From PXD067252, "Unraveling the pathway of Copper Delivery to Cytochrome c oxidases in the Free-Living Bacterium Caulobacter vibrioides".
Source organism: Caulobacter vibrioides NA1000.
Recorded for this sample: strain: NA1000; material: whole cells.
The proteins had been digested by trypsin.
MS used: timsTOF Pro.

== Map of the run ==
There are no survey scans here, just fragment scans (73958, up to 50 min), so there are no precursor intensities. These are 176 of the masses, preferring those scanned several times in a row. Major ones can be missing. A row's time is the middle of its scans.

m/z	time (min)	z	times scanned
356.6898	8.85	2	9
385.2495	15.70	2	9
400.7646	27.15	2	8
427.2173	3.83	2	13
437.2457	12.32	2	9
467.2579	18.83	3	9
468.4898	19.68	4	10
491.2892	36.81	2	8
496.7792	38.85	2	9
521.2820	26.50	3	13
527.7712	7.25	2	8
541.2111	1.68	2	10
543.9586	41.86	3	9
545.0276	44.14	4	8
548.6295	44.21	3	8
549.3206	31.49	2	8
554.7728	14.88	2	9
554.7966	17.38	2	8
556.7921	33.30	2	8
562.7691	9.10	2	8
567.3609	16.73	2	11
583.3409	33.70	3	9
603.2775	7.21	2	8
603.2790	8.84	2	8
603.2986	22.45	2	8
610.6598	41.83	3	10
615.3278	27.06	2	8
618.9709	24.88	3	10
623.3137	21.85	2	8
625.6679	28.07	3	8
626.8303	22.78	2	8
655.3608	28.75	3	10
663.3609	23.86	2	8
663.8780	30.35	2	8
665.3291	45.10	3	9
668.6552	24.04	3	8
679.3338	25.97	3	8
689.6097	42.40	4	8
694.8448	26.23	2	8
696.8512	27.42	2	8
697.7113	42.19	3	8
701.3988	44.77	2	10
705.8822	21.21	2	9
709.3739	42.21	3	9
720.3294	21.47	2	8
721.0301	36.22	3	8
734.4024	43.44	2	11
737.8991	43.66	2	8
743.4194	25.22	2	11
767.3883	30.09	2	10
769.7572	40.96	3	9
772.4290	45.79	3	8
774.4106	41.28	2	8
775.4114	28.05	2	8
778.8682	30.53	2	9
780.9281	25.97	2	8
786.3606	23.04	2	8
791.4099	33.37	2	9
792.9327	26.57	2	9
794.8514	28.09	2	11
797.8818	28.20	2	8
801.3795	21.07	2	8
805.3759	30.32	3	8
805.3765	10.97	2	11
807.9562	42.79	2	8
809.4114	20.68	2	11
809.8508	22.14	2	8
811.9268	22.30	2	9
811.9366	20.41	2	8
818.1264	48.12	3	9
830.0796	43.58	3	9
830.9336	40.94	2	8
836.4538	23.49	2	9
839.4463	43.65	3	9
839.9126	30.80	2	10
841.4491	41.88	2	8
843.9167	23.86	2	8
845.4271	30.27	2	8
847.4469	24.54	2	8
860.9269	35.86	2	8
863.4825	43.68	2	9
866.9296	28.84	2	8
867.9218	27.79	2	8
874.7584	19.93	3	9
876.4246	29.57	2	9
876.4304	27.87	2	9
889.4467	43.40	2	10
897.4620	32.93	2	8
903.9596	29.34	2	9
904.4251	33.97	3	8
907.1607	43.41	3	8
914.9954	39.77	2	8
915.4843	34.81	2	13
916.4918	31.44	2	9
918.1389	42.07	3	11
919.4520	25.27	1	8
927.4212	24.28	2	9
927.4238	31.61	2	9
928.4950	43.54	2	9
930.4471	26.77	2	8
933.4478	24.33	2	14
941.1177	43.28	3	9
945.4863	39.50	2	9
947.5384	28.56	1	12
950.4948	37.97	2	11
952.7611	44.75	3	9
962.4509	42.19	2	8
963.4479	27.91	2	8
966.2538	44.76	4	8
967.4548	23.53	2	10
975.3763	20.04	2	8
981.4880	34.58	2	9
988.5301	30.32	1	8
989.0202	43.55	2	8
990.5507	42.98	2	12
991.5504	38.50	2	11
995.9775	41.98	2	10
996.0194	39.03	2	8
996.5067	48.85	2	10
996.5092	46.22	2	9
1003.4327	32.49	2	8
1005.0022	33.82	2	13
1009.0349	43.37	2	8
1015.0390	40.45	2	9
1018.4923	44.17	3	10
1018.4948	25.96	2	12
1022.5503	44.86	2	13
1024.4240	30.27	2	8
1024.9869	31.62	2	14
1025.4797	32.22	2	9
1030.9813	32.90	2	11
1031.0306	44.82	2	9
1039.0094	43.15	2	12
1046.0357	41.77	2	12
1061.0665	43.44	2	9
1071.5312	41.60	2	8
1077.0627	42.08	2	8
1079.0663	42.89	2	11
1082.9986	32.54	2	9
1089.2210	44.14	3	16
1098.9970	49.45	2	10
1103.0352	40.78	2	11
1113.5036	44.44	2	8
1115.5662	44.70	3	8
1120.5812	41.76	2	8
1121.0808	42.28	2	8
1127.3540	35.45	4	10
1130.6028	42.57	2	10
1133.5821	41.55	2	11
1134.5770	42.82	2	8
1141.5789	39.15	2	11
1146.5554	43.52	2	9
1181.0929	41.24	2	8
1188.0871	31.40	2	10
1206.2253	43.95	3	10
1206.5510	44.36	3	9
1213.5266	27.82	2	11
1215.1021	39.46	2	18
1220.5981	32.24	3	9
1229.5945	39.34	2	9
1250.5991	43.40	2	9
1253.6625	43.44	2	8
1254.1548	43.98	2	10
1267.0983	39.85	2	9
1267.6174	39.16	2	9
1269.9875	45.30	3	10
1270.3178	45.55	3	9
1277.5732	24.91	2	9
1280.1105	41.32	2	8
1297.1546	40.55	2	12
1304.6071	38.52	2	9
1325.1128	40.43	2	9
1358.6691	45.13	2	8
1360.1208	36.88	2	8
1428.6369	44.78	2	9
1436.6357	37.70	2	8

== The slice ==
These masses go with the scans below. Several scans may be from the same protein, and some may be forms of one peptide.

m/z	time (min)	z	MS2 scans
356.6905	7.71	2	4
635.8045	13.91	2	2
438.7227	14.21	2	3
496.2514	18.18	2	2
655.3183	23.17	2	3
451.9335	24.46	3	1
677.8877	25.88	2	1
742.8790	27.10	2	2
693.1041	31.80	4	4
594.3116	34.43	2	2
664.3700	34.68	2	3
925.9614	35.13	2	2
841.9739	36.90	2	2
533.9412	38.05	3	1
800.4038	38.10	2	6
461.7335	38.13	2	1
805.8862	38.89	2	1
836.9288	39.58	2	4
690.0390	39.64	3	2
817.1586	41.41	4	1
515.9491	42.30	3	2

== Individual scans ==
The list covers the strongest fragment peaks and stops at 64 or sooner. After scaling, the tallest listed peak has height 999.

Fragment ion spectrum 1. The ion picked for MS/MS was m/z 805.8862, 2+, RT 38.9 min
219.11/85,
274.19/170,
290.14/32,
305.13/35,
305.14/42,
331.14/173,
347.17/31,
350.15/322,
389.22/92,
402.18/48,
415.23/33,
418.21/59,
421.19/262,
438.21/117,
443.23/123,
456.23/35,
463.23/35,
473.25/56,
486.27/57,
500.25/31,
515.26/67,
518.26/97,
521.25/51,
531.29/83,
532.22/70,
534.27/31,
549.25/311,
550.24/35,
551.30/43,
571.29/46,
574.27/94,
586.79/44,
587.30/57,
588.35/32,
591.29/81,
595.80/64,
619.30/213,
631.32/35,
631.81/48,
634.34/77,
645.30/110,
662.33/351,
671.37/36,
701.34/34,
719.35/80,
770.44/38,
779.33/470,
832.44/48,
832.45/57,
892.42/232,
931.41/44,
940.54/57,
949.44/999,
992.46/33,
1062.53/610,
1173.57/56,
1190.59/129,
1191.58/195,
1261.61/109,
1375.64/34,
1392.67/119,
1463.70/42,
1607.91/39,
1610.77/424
Peak annotations: y(2)+ +VR 274.19; y(3)+ +D 389.22; y(4)+ +E 518.26; y(5)+ +T 619.30; y(6)+ +C(cam) 779.33; y(7)+ +L 892.42; y(8)+ +G 949.44; y(9)+ +L 1062.53; y(10)+ +Q 1190.59; y(10)++ 595.80; y(11)+ +A 1261.61; y(11)++ 631.32; y(12)+ +M 1392.67; y(13)+ +A 1463.70; b(2)+ +FA 219.11; b(3)+ +M 350.15; b(4)+ +A 421.19; b(5)+ +Q 549.25; b(6)+ +L 662.33; b(7)+ +G 719.35; b(8)+ +L 832.44; b(9)+ +C(cam) 992.46; y(4)-H2O+ 500.25; y(8)-H2O+ 931.41; y(10)-NH3+ 1173.57; y(10)-H2O++ 586.79; y(12)-NH3+ 1375.64; b(5)-NH3+ 532.22; b(6)-NH3+ 645.30; b(7)-H2O+ 701.34; a(5)+ 521.25; a(6)+ 634.34; precursor+ 1610.77; int(MAQ) 331.14; int(AMAQ) 402.18; y(11)++ 13C 631.81
Interpretation: FAMAQLGLC(cam)TEDVR 99%
From: 4-hydroxy-tetrahydrodipicolinate synthase (dapA, Q9A900)

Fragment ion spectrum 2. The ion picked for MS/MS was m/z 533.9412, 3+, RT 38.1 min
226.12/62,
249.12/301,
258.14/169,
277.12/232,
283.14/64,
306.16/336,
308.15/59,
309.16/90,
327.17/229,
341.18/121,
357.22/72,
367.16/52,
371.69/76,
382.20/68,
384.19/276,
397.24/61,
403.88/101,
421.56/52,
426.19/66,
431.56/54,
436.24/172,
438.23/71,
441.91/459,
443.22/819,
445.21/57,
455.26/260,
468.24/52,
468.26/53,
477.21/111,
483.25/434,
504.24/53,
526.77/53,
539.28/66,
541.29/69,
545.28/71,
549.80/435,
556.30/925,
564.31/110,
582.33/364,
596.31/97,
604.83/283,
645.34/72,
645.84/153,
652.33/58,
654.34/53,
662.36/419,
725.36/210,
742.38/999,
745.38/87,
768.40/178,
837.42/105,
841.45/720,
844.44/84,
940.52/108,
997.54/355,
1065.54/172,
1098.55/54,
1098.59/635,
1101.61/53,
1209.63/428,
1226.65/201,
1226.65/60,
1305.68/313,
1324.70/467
Peak annotations: y(2)+ +MR 306.16; y(3)+ +H 443.22; y(4)+ +L 556.30; y(5)+ +W 742.38; y(5)++ 371.69; y(6)+ +V 841.45; y(7)+ +V 940.52; y(8)+ +G 997.54; y(9)+ +T 1098.59; y(9)++ 549.80; y(10)+ +Q 1226.65; y(11)++ +P 662.36; y(11)+++ 441.91; b(2)+ +FE 277.12; y(3)-NH3+ 426.19; y(4)-NH3+ 539.28; y(5)-NH3+ 725.36; y(9)-NH3++ 541.29; y(10)-NH3+ 1209.63; y(10)-H2O++ 604.83; y(11)-H2O+ 1305.68; a(2)+ 249.12; int(PQ) 226.12; int(TGV) 258.14; int(PQT) 327.17; int(TGVV) 357.22; int(PQTG) 384.19; int(PQTGV) 483.25; int(PQTGVV) 582.33
Interpretation: FEPQTGVVWLHMR 99%
From: Mitochondrial-type Fe-S cluster assembly protein NFU (CCNA_00060, A0A0H3C5V1)

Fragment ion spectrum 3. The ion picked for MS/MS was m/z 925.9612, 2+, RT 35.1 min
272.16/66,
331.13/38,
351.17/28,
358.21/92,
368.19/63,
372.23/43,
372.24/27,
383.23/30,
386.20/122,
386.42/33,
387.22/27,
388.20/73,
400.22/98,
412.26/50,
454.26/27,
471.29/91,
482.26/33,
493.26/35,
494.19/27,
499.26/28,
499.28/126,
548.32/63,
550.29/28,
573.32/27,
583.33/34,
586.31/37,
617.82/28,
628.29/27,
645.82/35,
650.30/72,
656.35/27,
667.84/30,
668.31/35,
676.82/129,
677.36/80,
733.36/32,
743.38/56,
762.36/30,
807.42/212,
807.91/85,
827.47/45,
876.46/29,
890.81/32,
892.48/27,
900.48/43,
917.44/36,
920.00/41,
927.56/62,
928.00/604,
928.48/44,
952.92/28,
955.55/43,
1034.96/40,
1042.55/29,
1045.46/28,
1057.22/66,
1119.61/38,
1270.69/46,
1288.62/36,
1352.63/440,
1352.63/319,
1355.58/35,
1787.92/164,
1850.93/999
Peak annotations: y(4)+ 548.32; y(5)+ +E 677.36; y(10)++ 628.29; y(11)+ +P 1352.63; y(11)++ 676.82; y(12)++ +I 733.36; b(4)+ 386.20; b(5)+ +I 499.28; b(7)+ +PM(ox) 743.38; y(11)-NH3++ 668.31; b(4)-H2O+ 368.19; b(5)-NH3+ 482.26; a(4)+ 358.21; a(5)+ 471.29; precursor-NH3++ 917.44; int(SAI) 272.16; int(QSAI) 400.22
Interpretation: VQSAIPM(ox)ATVC(cam)EPYIR 90%
From: Uridylate kinase (pyrH, Q9A705)

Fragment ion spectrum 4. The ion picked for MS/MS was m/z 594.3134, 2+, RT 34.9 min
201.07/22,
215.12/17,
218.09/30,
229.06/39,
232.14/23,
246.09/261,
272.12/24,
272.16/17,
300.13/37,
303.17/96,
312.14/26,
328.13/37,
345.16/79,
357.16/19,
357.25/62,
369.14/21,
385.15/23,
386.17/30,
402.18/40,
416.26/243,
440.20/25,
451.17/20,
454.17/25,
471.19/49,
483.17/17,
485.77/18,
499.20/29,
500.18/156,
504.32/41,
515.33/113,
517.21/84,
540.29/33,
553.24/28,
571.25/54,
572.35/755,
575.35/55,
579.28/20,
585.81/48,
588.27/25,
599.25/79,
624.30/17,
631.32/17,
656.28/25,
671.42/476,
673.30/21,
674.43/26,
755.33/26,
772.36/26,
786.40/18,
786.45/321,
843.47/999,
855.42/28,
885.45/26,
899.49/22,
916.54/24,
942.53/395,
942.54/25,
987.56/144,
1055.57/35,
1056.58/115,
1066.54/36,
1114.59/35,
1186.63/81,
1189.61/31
Peak annotations: y(2)+ +GR 232.14; y(3)+ +A 303.17; y(4)+ +L 416.26; y(5)+ +V 515.33; y(6)+ +G 572.35; y(7)+ +V 671.42; y(8)+ +D 786.45; y(9)+ +G 843.47; y(10)+ +V 942.53; y(11)+ +N 1056.58; b(2)+ +MN 246.09; b(3)+ +V 345.16; b(4)+ +G 402.18; b(5)+ +D 517.21; b(7)+ +VG 673.30; b(8)+ +V 772.36; b(9)+ +L 885.45; y(2)-NH3+ 215.12; b(2)-NH3+ 229.06; b(3)-NH3+ 328.13; b(4)-NH3+ 385.15; b(5)-H2O+ 499.20; b(5)-NH3+ 500.18; b(6)-NH3+ 599.25; b(7)-NH3+ 656.28; b(8)-NH3+ 755.33; a(2)+ 218.09; precursor-NH3++ 585.81; int(VGD) 272.12; int(NVGD) 386.17
Interpretation: MNVGDVGVLAGR 99%
From: MoxR-like ATPase (CCNA_00601, A0A0H3C7C5)

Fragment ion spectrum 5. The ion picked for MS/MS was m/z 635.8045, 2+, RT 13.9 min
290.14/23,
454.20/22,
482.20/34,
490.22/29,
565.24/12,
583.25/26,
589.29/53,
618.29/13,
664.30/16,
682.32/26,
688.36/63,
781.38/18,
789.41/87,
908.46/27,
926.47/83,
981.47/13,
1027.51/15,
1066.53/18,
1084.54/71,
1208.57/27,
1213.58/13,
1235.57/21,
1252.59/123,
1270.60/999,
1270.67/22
Peak annotations: y(2)+ +DR 290.14; y(4)+ +AE 490.22; y(5)+ +V 589.29; y(6)+ +V 688.36; y(7)+ +T 789.41; y(8)+ +H 926.47; y(9)+ +T 1027.51; y(10)+ +G 1084.54; y(11)+ +E 1213.58; b(5)+ 482.20; b(6)+ +T 583.25; b(7)+ +V 682.32; b(8)+ +V 781.38; b(10)+ +AE 981.47; y(8)-H2O+ 908.46; y(10)-H2O+ 1066.53; b(6)-H2O+ 565.24; b(7)-H2O+ 664.30; a(5)+ 454.20; precursor+ 1270.60
Interpretation: GEGTHTVVAEDR 99%
From: Uridylate kinase (pyrH, Q9A705)

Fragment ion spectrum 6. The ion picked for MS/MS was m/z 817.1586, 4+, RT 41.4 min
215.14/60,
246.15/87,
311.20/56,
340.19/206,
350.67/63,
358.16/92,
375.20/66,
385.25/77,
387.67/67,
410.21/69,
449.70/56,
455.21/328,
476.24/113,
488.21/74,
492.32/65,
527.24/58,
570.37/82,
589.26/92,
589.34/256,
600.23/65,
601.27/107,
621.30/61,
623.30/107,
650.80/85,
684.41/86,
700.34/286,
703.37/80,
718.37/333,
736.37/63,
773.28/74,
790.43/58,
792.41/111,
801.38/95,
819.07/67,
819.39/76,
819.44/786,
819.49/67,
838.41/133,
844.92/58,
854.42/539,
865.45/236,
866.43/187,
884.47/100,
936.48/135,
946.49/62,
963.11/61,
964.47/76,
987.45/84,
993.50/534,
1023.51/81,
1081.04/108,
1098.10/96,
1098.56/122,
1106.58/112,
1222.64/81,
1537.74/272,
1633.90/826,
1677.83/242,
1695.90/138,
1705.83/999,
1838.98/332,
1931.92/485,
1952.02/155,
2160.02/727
Peak annotations: y(2)+ +AR 246.15; y(3)+ +E 375.20; y(4)+ +T 476.24; y(5)+ +L 589.34; y(6)+ +E 718.37; y(7)+ +F 865.45; y(8)+ +A 936.48; y(9)+ +G 993.50; y(10)+ +I 1106.58; b(6)+ 601.27; b(7)+ +V 700.34; b(7)++ 350.67; b(8)+ +T 801.38; b(10)+ +DA 987.45; b(15)+ 1537.74; b(17)+ +PA 1705.83; b(19)+ +PE 1931.92; b(21)+ +LD 2160.02; b(28)+++ 964.47; b(9)-H2O++ 449.70; b(17)-NH3++ 844.92; a(17)+ 1677.83; int(LT) 215.14; int(PEL) 340.19; int(ELD) 358.16; int(PELD) 455.21; int(PAPELD) 623.30
Interpretation: HGSGVYVTDAPRPEAPAPELDIGAFELTEAR 99%
From: GntR-family transcriptional regulator (CCNA_01037, A0A0H3C702)

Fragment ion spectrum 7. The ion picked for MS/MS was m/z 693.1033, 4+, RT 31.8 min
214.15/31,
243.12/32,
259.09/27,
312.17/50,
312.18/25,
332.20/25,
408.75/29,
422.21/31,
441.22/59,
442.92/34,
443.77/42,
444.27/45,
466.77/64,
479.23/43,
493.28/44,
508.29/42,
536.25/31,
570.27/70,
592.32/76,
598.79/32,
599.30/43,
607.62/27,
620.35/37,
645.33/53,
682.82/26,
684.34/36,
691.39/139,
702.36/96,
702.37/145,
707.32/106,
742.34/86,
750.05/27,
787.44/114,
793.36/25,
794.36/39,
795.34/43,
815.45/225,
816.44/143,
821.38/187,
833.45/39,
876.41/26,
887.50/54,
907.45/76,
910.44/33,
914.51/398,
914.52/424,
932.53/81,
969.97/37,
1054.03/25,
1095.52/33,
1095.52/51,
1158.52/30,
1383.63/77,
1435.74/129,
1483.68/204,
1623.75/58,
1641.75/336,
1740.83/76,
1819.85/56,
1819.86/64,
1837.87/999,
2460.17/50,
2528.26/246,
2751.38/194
Peak annotations: y(2)+ +HR 312.18; y(3)+ +E 441.22; y(4)+ +E 570.27; y(5)+ +H 707.32; y(6)+ +S 794.36; y(7)+ +L 907.45; y(9)+ +ST 1095.52; y(10)++ +T 598.79; y(13)+ +TGE 1483.68; y(13)++ 742.34; y(15)+ +GT 1641.75; y(15)++ 821.38; y(16)+ +V 1740.83; y(17)+ +P 1837.87; y(20)++ +GLV 1054.03; y(25)+ 2528.26; b(9)+ 833.45; b(10)+ +V 932.53; b(10)++ 466.77; y(12)-H2O++ 682.82; y(15)-H2O+ 1623.75; y(17)-H2O+ 1819.86; y(17)-H2O++ 910.44; b(6)-H2O+ 508.29; b(8)-H2O+ 702.37; b(9)-H2O+ 815.45; b(9)-NH3+ 816.44; b(10)-H2O+ 914.52; a(2)+ 214.15; int(EE) 259.09
Interpretation: QIAGGVHGLVPVGTTGETSTLSHEEHR 99%
From: 4-hydroxy-tetrahydrodipicolinate synthase (dapA, Q9A900)

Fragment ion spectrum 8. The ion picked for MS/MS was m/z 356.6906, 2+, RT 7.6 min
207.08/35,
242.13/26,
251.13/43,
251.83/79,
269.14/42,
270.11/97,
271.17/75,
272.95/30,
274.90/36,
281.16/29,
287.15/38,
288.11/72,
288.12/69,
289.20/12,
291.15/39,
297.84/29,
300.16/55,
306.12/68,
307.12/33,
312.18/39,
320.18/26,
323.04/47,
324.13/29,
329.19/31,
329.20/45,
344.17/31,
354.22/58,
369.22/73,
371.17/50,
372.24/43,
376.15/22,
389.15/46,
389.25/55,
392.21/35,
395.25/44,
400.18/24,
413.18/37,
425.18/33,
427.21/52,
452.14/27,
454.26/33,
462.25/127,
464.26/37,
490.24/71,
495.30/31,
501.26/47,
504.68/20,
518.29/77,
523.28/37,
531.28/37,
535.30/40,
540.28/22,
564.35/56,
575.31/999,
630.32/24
Peak annotations: nothing assigned
Interpretation: unknown

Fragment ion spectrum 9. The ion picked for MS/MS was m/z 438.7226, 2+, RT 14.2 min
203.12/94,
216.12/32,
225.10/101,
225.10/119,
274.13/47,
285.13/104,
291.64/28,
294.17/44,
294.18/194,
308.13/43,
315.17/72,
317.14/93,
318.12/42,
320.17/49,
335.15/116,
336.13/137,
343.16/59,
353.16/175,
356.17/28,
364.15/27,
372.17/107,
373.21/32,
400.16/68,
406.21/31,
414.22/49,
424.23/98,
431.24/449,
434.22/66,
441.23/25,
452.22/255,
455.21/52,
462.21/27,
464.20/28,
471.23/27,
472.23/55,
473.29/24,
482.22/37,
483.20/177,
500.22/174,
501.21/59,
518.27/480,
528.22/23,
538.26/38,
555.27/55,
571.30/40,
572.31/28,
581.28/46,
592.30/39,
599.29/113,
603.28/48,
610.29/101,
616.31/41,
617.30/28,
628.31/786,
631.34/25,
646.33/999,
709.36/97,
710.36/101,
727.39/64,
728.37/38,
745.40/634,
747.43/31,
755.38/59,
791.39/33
Peak annotations: y(2)+ +FK 294.18; y(3)+ +H 431.24; y(4)+ +S 518.27; y(5)+ +Q 646.33; y(6)+ +V 745.40; y(6)++ 373.21; y(3)-NH3+ 414.22; y(6)-H2O+ 727.39; y(6)-NH3+ 728.37; a(2)+ 203.12; int(SH) 225.10; int(VQS) 315.17; int(QSH-H2O) 335.15; int(QSH) 353.16; int(SHF) 372.17; int(VQSH) 452.22; int(QSHF) 500.22
Interpretation: MVQSHFK 99%
From: 4-hydroxy-tetrahydrodipicolinate synthase (dapA, Q9A900)

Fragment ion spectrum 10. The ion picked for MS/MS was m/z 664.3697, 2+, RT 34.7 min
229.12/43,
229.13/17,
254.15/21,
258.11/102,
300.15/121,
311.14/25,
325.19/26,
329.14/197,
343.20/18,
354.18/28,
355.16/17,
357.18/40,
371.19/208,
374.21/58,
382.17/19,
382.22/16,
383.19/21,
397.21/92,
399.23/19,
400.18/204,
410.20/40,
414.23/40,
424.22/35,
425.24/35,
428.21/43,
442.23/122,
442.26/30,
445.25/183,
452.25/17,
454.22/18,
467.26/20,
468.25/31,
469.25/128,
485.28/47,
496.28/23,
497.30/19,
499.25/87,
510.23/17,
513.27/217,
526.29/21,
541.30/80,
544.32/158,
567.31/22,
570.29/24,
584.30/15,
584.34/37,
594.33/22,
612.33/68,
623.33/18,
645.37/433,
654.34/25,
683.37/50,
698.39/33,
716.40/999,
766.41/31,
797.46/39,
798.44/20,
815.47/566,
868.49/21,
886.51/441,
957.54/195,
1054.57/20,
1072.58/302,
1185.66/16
Peak annotations: y(3)+ +QAR 374.21; y(4)+ +A 445.25; y(5)+ +V 544.32; y(6)+ +T 645.37; y(7)+ +A 716.40; y(8)+ +V 815.47; y(9)+ +A 886.51; y(10)+ +A 957.54; y(11)+ +D 1072.58; y(12)+ +I 1185.66; b(4)+ 371.19; b(5)+ +A 442.23; b(6)+ +A 513.27; b(7)+ +V 612.33; b(8)+ +A 683.37; y(2)-NH3+ 229.13; y(7)-H2O+ 698.39; y(8)-H2O+ 797.46; y(8)-NH3+ 798.44; y(9)-H2O+ 868.49; y(11)-H2O+ 1054.57; b(5)-H2O+ 424.22; b(7)-H2O+ 594.33; b(9)-H2O+ 766.41; a(4)+ 343.20; a(5)+ 414.23; a(7)+ 584.34; int(ID) 229.12; int(DAA) 258.11; int(AID) 300.15; int(DAAV) 357.18
Interpretation: AAIDAAVATVAQAR 99%
From: MoxR-like ATPase (CCNA_00601, A0A0H3C7C5)

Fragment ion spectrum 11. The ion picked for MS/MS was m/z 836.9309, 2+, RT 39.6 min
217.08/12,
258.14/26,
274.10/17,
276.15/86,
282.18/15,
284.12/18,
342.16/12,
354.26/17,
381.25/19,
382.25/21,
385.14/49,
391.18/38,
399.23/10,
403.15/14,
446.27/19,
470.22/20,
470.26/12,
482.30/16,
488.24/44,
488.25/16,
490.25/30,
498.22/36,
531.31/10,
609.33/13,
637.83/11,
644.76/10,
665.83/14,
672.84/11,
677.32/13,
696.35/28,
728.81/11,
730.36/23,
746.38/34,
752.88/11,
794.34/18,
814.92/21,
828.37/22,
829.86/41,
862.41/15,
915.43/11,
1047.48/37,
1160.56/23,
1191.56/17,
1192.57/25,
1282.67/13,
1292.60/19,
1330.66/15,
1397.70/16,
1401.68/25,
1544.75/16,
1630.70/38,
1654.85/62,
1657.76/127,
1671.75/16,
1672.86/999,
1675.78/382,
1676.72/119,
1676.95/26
Peak annotations: y(2)+ +EK 276.15; y(3)+ +D 391.18; y(4)+ +V 490.25; y(10)+ 1191.56; y(11)+ +T 1292.60; y(12)++ +V 696.35; y(13)++ +L 752.88; b(3)+ +PAL 282.18; b(4)+ +V 381.25; b(5)+ +T 482.30; b(12)+ 1282.67; b(13)+ +D 1397.70; y(2)-H2O+ 258.14; precursor+ 1672.86; y(10)+ 13C 1192.57
Interpretation: PALVTPFRDGEVDEK 85%
From: 4-hydroxy-tetrahydrodipicolinate synthase (dapA, Q9A900)

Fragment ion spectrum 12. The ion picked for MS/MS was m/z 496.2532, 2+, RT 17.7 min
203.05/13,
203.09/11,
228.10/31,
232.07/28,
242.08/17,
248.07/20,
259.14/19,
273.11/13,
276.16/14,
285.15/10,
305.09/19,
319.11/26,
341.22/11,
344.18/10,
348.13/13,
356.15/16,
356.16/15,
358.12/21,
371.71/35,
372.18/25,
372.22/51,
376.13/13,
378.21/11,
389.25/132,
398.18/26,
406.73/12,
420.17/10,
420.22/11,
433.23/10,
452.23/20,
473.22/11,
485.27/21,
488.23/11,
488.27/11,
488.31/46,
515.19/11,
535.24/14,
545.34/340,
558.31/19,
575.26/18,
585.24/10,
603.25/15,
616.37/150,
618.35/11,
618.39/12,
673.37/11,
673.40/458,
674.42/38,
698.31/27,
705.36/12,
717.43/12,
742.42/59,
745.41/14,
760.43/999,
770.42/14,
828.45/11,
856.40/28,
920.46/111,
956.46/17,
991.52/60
Peak annotations: y(2)+ +TR 276.16; y(3)+ +I 389.25; y(4)+ +V 488.31; y(5)+ +G 545.34; y(6)+ +A 616.37; y(7)+ +G 673.40; y(8)+ +S 760.43; y(9)+ +C(cam) 920.46; b(2)+ +AC(cam) 232.07; b(3)+ +S 319.11; b(4)+ +G 376.13; b(7)+ +AGV 603.25; y(2)-NH3+ 259.14; y(3)-NH3+ 372.22; y(8)-H2O+ 742.42; y(8)-H2O++ 371.71; b(4)-H2O+ 358.12; b(7)-H2O+ 585.24; b(8)-H2O+ 698.31; a(4)+ 348.13; int(C(cam)S) 248.07; int(GAGV) 285.15; int(C(cam)SG) 305.09
Interpretation: AC(cam)SGAGVITR 99%
From: Uncharacterized protein (CCNA_00636, A0A0H3C692)

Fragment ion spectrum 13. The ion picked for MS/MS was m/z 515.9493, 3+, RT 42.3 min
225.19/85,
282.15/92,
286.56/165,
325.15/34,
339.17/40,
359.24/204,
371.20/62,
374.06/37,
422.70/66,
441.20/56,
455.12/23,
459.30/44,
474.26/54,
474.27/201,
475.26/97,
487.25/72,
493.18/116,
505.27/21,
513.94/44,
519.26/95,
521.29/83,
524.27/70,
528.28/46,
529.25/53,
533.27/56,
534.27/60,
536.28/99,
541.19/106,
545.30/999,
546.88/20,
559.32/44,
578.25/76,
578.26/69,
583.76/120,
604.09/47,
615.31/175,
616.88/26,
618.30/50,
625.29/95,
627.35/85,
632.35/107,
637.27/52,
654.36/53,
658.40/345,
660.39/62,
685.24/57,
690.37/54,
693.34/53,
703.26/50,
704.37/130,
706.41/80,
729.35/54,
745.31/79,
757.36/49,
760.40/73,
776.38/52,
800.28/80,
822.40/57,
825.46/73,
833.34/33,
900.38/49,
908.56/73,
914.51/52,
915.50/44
Peak annotations: y(3)+ +AIR 359.24; y(4)+ +D 474.27; y(5)+ +A 545.30; y(6)+ +I 658.40; y(9)+ +ANA 914.51; b(4)+ 533.27; b(5)+ +V 632.35; y(5)-NH3+ 528.28; y(8)-H2O+ 825.46; b(5)-NH3+ 615.31; int(AIAD) 371.20; int(YQQV) 519.26
Interpretation: LYQQVANAIADAIR 90%
From: GntR-family transcriptional regulator (CCNA_01037, A0A0H3C702)

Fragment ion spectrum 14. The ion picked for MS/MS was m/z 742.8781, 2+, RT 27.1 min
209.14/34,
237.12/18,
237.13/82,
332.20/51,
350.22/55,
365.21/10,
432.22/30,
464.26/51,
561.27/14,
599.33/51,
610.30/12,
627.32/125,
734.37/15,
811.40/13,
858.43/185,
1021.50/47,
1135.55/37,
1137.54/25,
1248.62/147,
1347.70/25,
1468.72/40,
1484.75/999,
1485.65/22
Peak annotations: y(3)+ +QER 432.22; y(4)+ +E 561.27; y(7)+ +PSI 858.43; y(8)+ +Y 1021.50; y(9)+ +N 1135.55; y(10)+ +L 1248.62; y(11)+ +V 1347.70; b(2)+ +HV 237.13; b(3)+ +L 350.22; b(4)+ +N 464.26; b(5)+ +Y 627.32; b(7)+ +PS 811.40; b(3)-H2O+ 332.20; b(5)-NH3+ 610.30; a(2)+ 209.14; a(5)+ 599.33; precursor-NH3++ 734.37; precursor+ 1484.75
Interpretation: HVLNYPSIEQER 99%
From: MoxR-like ATPase (CCNA_00601, A0A0H3C7C5)

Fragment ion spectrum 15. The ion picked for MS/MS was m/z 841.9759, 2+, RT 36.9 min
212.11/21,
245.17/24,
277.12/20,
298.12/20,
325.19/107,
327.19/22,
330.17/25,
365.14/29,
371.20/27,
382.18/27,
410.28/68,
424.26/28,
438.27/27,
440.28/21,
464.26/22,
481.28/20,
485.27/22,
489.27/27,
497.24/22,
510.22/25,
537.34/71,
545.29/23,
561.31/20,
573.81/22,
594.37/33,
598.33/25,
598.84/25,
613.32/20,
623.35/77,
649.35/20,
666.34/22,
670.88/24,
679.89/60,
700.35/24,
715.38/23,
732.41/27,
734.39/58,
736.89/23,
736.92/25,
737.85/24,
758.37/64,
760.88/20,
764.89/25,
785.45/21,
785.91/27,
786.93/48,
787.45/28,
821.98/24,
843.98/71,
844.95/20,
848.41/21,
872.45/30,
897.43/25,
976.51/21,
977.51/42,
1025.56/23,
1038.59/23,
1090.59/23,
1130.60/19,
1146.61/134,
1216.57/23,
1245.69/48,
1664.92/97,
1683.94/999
Peak annotations: y(8)+ 848.41; y(9)+ +K 976.51; y(11)+ +GI 1146.61; y(11)++ 573.81; y(12)+ +V 1245.69; y(12)++ 623.35; y(13)++ +I 679.89; y(14)++ +N 736.92; b(3)+ +LPN 325.19; b(4)+ +I 438.27; b(5)+ +V 537.34; b(6)+ +G 594.37; y(7)-H2O+ 715.38; y(13)-H2O++ 670.88; a(4)+ 410.28; int(DLT) 330.17; int(PNIVG) 481.28
Interpretation: LPNIVGIKDATGDLTR 90%
From: 4-hydroxy-tetrahydrodipicolinate synthase (dapA, Q9A900)

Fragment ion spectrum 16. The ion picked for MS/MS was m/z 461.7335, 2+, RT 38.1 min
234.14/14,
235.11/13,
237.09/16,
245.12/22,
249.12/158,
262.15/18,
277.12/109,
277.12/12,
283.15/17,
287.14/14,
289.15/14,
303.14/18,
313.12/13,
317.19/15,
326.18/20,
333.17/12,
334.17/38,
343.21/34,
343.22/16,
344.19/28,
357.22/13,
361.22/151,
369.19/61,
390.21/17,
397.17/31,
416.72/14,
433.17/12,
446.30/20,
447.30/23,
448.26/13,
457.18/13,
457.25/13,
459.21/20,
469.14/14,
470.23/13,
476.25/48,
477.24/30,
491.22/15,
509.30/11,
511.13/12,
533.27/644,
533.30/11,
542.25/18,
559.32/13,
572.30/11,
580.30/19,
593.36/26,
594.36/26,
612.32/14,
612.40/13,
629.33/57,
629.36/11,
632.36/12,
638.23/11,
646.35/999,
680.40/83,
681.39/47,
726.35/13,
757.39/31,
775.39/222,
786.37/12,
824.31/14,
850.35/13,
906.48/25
Peak annotations: y(2)+ +SR 262.15; y(3)+ +V 361.22; y(4)+ +D 476.25; y(5)+ +G 533.27; y(6)+ +L 646.35; y(7)+ +E 775.39; b(2)+ +FE 277.12; b(3)+ +L 390.21; y(2)-NH3+ 245.12; y(3)-H2O+ 343.21; y(3)-NH3+ 344.19; y(6)-NH3+ 629.33; y(7)-H2O+ 757.39; a(2)+ 249.12
Interpretation: FELGDVSR 99%
From: Mitochondrial-type Fe-S cluster assembly protein NFU (CCNA_00060, A0A0H3C5V1)

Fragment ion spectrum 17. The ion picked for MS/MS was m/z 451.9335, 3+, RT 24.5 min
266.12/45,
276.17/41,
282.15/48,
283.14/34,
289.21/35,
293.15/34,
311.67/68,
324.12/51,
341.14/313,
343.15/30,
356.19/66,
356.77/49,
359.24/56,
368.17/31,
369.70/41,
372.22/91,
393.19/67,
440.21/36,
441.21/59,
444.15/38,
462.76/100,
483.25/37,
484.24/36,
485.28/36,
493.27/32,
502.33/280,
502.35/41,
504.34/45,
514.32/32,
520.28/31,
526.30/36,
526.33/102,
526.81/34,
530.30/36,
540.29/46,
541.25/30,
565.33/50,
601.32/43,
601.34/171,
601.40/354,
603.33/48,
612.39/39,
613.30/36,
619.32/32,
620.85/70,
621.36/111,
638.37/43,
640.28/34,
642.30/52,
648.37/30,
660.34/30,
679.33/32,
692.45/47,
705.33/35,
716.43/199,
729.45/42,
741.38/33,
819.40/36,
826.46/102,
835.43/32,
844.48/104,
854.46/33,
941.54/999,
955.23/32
Peak annotations: y(2)+ +TR 276.17; y(4)+ +II 502.33; y(5)+ +V 601.40; y(6)+ +D 716.43; y(7)+ +Q 844.48; y(8)+ +P 941.54; y(11)++ +NGK 620.85; y(3)-NH3+ 372.22; y(8)-NH3++ 462.76; y(9)-NH3++ 526.81; b(5)-NH3+ 493.27; b(8)-NH3+ 835.43; int(PQD) 341.14; int(PQDV) 440.21
Interpretation: INGKPQDVIITR 99%
From: Uncharacterized protein (CCNA_00636, A0A0H3C692)

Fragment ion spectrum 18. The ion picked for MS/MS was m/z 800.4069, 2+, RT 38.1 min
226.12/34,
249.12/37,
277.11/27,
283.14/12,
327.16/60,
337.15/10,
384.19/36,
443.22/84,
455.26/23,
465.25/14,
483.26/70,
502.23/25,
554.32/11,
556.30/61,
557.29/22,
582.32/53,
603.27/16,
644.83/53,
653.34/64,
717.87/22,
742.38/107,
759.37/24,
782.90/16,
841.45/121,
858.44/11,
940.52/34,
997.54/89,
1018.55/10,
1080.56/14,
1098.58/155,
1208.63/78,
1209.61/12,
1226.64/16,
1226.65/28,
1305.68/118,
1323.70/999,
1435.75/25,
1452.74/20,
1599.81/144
Same neutral mass as scan 2, at another charge and at about the same time. Recurring here: scan 2's y(3)+, y(4)+, y(5)+, y(6)+, y(7)+, y(8)+, y(9)+ and y(10)+.
Peak annotations: y(3)+ +HMR 443.22; y(4)+ +L 556.30; y(5)+ +W 742.38; y(6)+ +V 841.45; y(7)+ +V 940.52; y(8)+ +G 997.54; y(9)+ +T 1098.58; y(10)+ +Q 1226.65; y(11)+ +P 1323.70; y(12)+ +E 1452.74; b(2)+ +FE 277.11; b(4)+ +PQ 502.23; b(5)+ +T 603.27; b(7)+ +GV 759.37; b(8)+ +V 858.44; y(9)-H2O+ 1080.56; y(10)-H2O+ 1208.63; y(10)-NH3+ 1209.61; y(11)-H2O+ 1305.68; y(11)-H2O++ 653.34; y(12)-H2O++ 717.87; a(2)+ 249.12; precursor+ 1599.81; int(PQ) 226.12; int(PQT) 327.16; int(PQTG) 384.19; int(PQTGV) 483.26; int(PQTGVV) 582.32
Interpretation: FEPQTGVVWLHMR 99%
From: Mitochondrial-type Fe-S cluster assembly protein NFU (CCNA_00060, A0A0H3C5V1)

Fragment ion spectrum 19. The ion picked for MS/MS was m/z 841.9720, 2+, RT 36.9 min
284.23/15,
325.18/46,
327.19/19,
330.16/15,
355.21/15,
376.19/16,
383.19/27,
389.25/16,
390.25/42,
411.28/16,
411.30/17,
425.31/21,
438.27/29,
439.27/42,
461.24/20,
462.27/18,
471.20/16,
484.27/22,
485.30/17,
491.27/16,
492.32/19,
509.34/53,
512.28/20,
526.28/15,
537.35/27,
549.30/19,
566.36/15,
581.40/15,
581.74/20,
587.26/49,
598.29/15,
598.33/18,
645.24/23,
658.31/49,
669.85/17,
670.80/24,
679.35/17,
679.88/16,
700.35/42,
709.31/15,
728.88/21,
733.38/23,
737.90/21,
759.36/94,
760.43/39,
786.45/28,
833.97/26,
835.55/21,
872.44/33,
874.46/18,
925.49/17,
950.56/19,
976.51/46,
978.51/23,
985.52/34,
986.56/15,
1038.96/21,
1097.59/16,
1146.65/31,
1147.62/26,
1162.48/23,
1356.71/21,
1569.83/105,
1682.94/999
The same precursor as scan 15 and at about the same time. Recurring here: scan 15's b(3)+, b(4)+, b(5)+, y(9)+ and y(13)++.
Peak annotations: y(3)+ +LTR 389.25; y(7)+ 733.38; y(9)+ +KD 976.51; y(13)++ 679.88; y(15)+ +PN 1569.83; b(3)+ +LPN 325.18; b(4)+ +I 438.27; b(5)+ +V 537.35; b(8)+ +GIK 835.55; b(9)+ +D 950.56; a(5)+ 509.34; precursor+ 1682.94
Interpretation: LPNIVGIKDATGDLTR 90%
From: 4-hydroxy-tetrahydrodipicolinate synthase (dapA, Q9A900)

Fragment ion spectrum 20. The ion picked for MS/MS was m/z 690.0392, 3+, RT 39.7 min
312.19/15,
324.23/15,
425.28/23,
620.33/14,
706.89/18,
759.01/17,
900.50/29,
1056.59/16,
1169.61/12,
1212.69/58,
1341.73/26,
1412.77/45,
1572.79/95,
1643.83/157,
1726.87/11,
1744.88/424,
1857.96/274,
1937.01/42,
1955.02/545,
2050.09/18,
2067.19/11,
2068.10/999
Peak annotations: y(8)+ 900.50; y(9)+ +R 1056.59; y(11)+ +GV 1212.69; y(12)+ +E 1341.73; y(13)+ +A 1412.77; y(13)++ 706.89; y(14)+ +C(cam) 1572.79; y(15)+ +A 1643.83; y(16)+ +T 1744.88; y(17)+ +I 1857.96; y(18)+ +P 1955.02; b(3)+ +LPI 324.23; b(4)+ +T 425.28; y(16)-H2O+ 1726.87; y(18)-H2O+ 1937.01; precursor+ 2068.10; int(PIT) 312.19
Interpretation: LPITAC(cam)AEGVRPAILEAMR 99%
From: 4-hydroxy-tetrahydrodipicolinate synthase (dapA, Q9A900)

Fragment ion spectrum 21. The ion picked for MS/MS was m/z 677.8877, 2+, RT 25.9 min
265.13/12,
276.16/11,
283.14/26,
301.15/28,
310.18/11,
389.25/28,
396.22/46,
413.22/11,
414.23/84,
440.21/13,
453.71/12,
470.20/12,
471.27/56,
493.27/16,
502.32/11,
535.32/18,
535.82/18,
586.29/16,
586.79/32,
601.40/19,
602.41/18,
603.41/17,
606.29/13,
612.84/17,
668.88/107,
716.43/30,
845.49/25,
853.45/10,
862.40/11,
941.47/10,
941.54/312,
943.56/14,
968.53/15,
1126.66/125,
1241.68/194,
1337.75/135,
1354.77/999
Relative to scan 17, this peptide measures about 0.98 Da heavier. The peaks in common include scan 17's y(5)+, y(6)+ and y(8)+.
Peak annotations: y(3)+ +ITR 389.25; y(5)+ +VI 601.40; y(6)+ +D 716.43; y(8)+ +PQ 941.54; y(8)++ 471.27; y(9)++ +K 535.32; y(10)+ +G 1126.66; y(11)+ +N(deam) 1241.68; b(4)+ 414.23; b(4)-H2O+ 396.22; b(5)-H2O+ 493.27; precursor-H2O++ 668.88; precursor+ 1354.77; int(N(deam)GK) 301.15; int(PQDV) 440.21; y(9)++ 13C 535.82
Interpretation: IN(deam)GKPQDVIITR 99%
From: Uncharacterized protein (CCNA_00636, A0A0H3C692)

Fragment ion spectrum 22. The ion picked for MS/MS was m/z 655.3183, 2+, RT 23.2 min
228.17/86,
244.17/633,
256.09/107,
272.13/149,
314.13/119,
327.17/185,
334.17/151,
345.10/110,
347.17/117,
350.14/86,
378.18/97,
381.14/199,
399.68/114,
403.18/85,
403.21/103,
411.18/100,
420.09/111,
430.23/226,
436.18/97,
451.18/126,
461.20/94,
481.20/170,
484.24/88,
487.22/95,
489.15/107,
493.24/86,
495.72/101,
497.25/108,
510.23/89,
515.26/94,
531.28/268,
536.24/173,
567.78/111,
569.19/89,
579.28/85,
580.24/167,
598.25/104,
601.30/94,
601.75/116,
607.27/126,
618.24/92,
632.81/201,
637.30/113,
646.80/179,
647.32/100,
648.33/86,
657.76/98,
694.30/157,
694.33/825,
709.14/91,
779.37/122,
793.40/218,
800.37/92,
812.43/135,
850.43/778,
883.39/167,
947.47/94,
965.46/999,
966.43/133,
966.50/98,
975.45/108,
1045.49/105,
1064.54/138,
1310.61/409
Peak annotations: y(2)+ +PK 244.17; y(4)+ +AD 430.23; y(5)+ +T 531.28; y(6)+ +Y 694.33; y(7)+ +V 793.40; y(8)+ +G 850.43; y(9)+ +D 965.46; y(10)+ +V 1064.54; b(8)+ 779.37; y(9)-H2O+ 947.47; y(11)-NH3++ 567.78; b(4)-H2O+ 327.17; precursor-NH3++ 646.80; int(YTAD) 451.18
Interpretation: GTSVDGVYTADPK 99%
From: Uridylate kinase (pyrH, Q9A705)

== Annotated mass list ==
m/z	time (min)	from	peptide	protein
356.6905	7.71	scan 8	not assigned	-
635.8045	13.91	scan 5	GEGTHTVVAEDR	pyrH
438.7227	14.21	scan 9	MVQSHFK	dapA
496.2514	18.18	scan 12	AC(cam)SGAGVITR	Uncharacterized protein (A0A0H3C692)
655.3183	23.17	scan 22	GTSVDGVYTADPK	pyrH
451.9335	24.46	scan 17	INGKPQDVIITR	Uncharacterized protein (A0A0H3C692)
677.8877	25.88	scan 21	IN(deam)GKPQDVIITR	Uncharacterized protein (A0A0H3C692)
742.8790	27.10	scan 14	HVLNYPSIEQER	MoxR-like ATPase (A0A0H3C7C5)
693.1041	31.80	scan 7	QIAGGVHGLVPVGTTGETSTLSHEEHR	dapA
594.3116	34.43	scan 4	MNVGDVGVLAGR	MoxR-like ATPase (A0A0H3C7C5)
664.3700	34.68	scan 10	AAIDAAVATVAQAR	MoxR-like ATPase (A0A0H3C7C5)
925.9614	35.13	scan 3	VQSAIPM(ox)ATVC(cam)EPYIR	pyrH
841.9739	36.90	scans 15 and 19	LPNIVGIKDATGDLTR	dapA
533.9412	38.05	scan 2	FEPQTGVVWLHMR	Mitochondrial-type Fe-S cluster assembly protein NFU (A0A0H3C5V1)
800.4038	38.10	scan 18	FEPQTGVVWLHMR	Mitochondrial-type Fe-S cluster assembly protein NFU (A0A0H3C5V1)
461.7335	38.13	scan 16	FELGDVSR	Mitochondrial-type Fe-S cluster assembly protein NFU (A0A0H3C5V1)
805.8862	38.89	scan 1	FAMAQLGLC(cam)TEDVR	dapA
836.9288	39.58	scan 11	PALVTPFRDGEVDEK	dapA
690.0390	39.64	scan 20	LPITAC(cam)AEGVRPAILEAMR	dapA
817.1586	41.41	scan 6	HGSGVYVTDAPRPEAPAPELDIGAFELTEAR	GntR-family transcriptional regulator (A0A0H3C702)
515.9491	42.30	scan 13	LYQQVANAIADAIR	GntR-family transcriptional regulator (A0A0H3C702)

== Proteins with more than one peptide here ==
- Scans 1, 7, 9, 11, 15, 19 and 20: 6 peptides of 4-hydroxy-tetrahydrodipicolinate synthase (dapA, Q9A900). These scans cover residues 1-7, 11-25, 34-60, 157-172 and 257-289 of its 294 residues.
- Scans 2, 16 and 18: 2 peptides of Mitochondrial-type Fe-S cluster assembly protein NFU (CCNA_00060, A0A0H3C5V1). These scans cover residues 46-53 and 143-155 of its 190 residues.
- Scans 3, 5 and 22: 3 peptides of Uridylate kinase (pyrH, Q9A705). These scans cover residues 105-120, 165-177 and 233-244 of its 246 residues.
- Scans 4, 10 and 14: 3 peptides of MoxR-like ATPase (CCNA_00601, A0A0H3C7C5). These scans cover residues 6-17, 177-188 and 215-228 of its 323 residues.
- Scans 6 and 13: 2 peptides of GntR-family transcriptional regulator (CCNA_01037, A0A0H3C702). These scans cover residues 11-24 and 68-98 of its 253 residues.
- Scans 12, 17 and 21: 2 peptides of Uncharacterized protein (CCNA_00636, A0A0H3C692). These scans cover residues 25-46 of its 283 residues.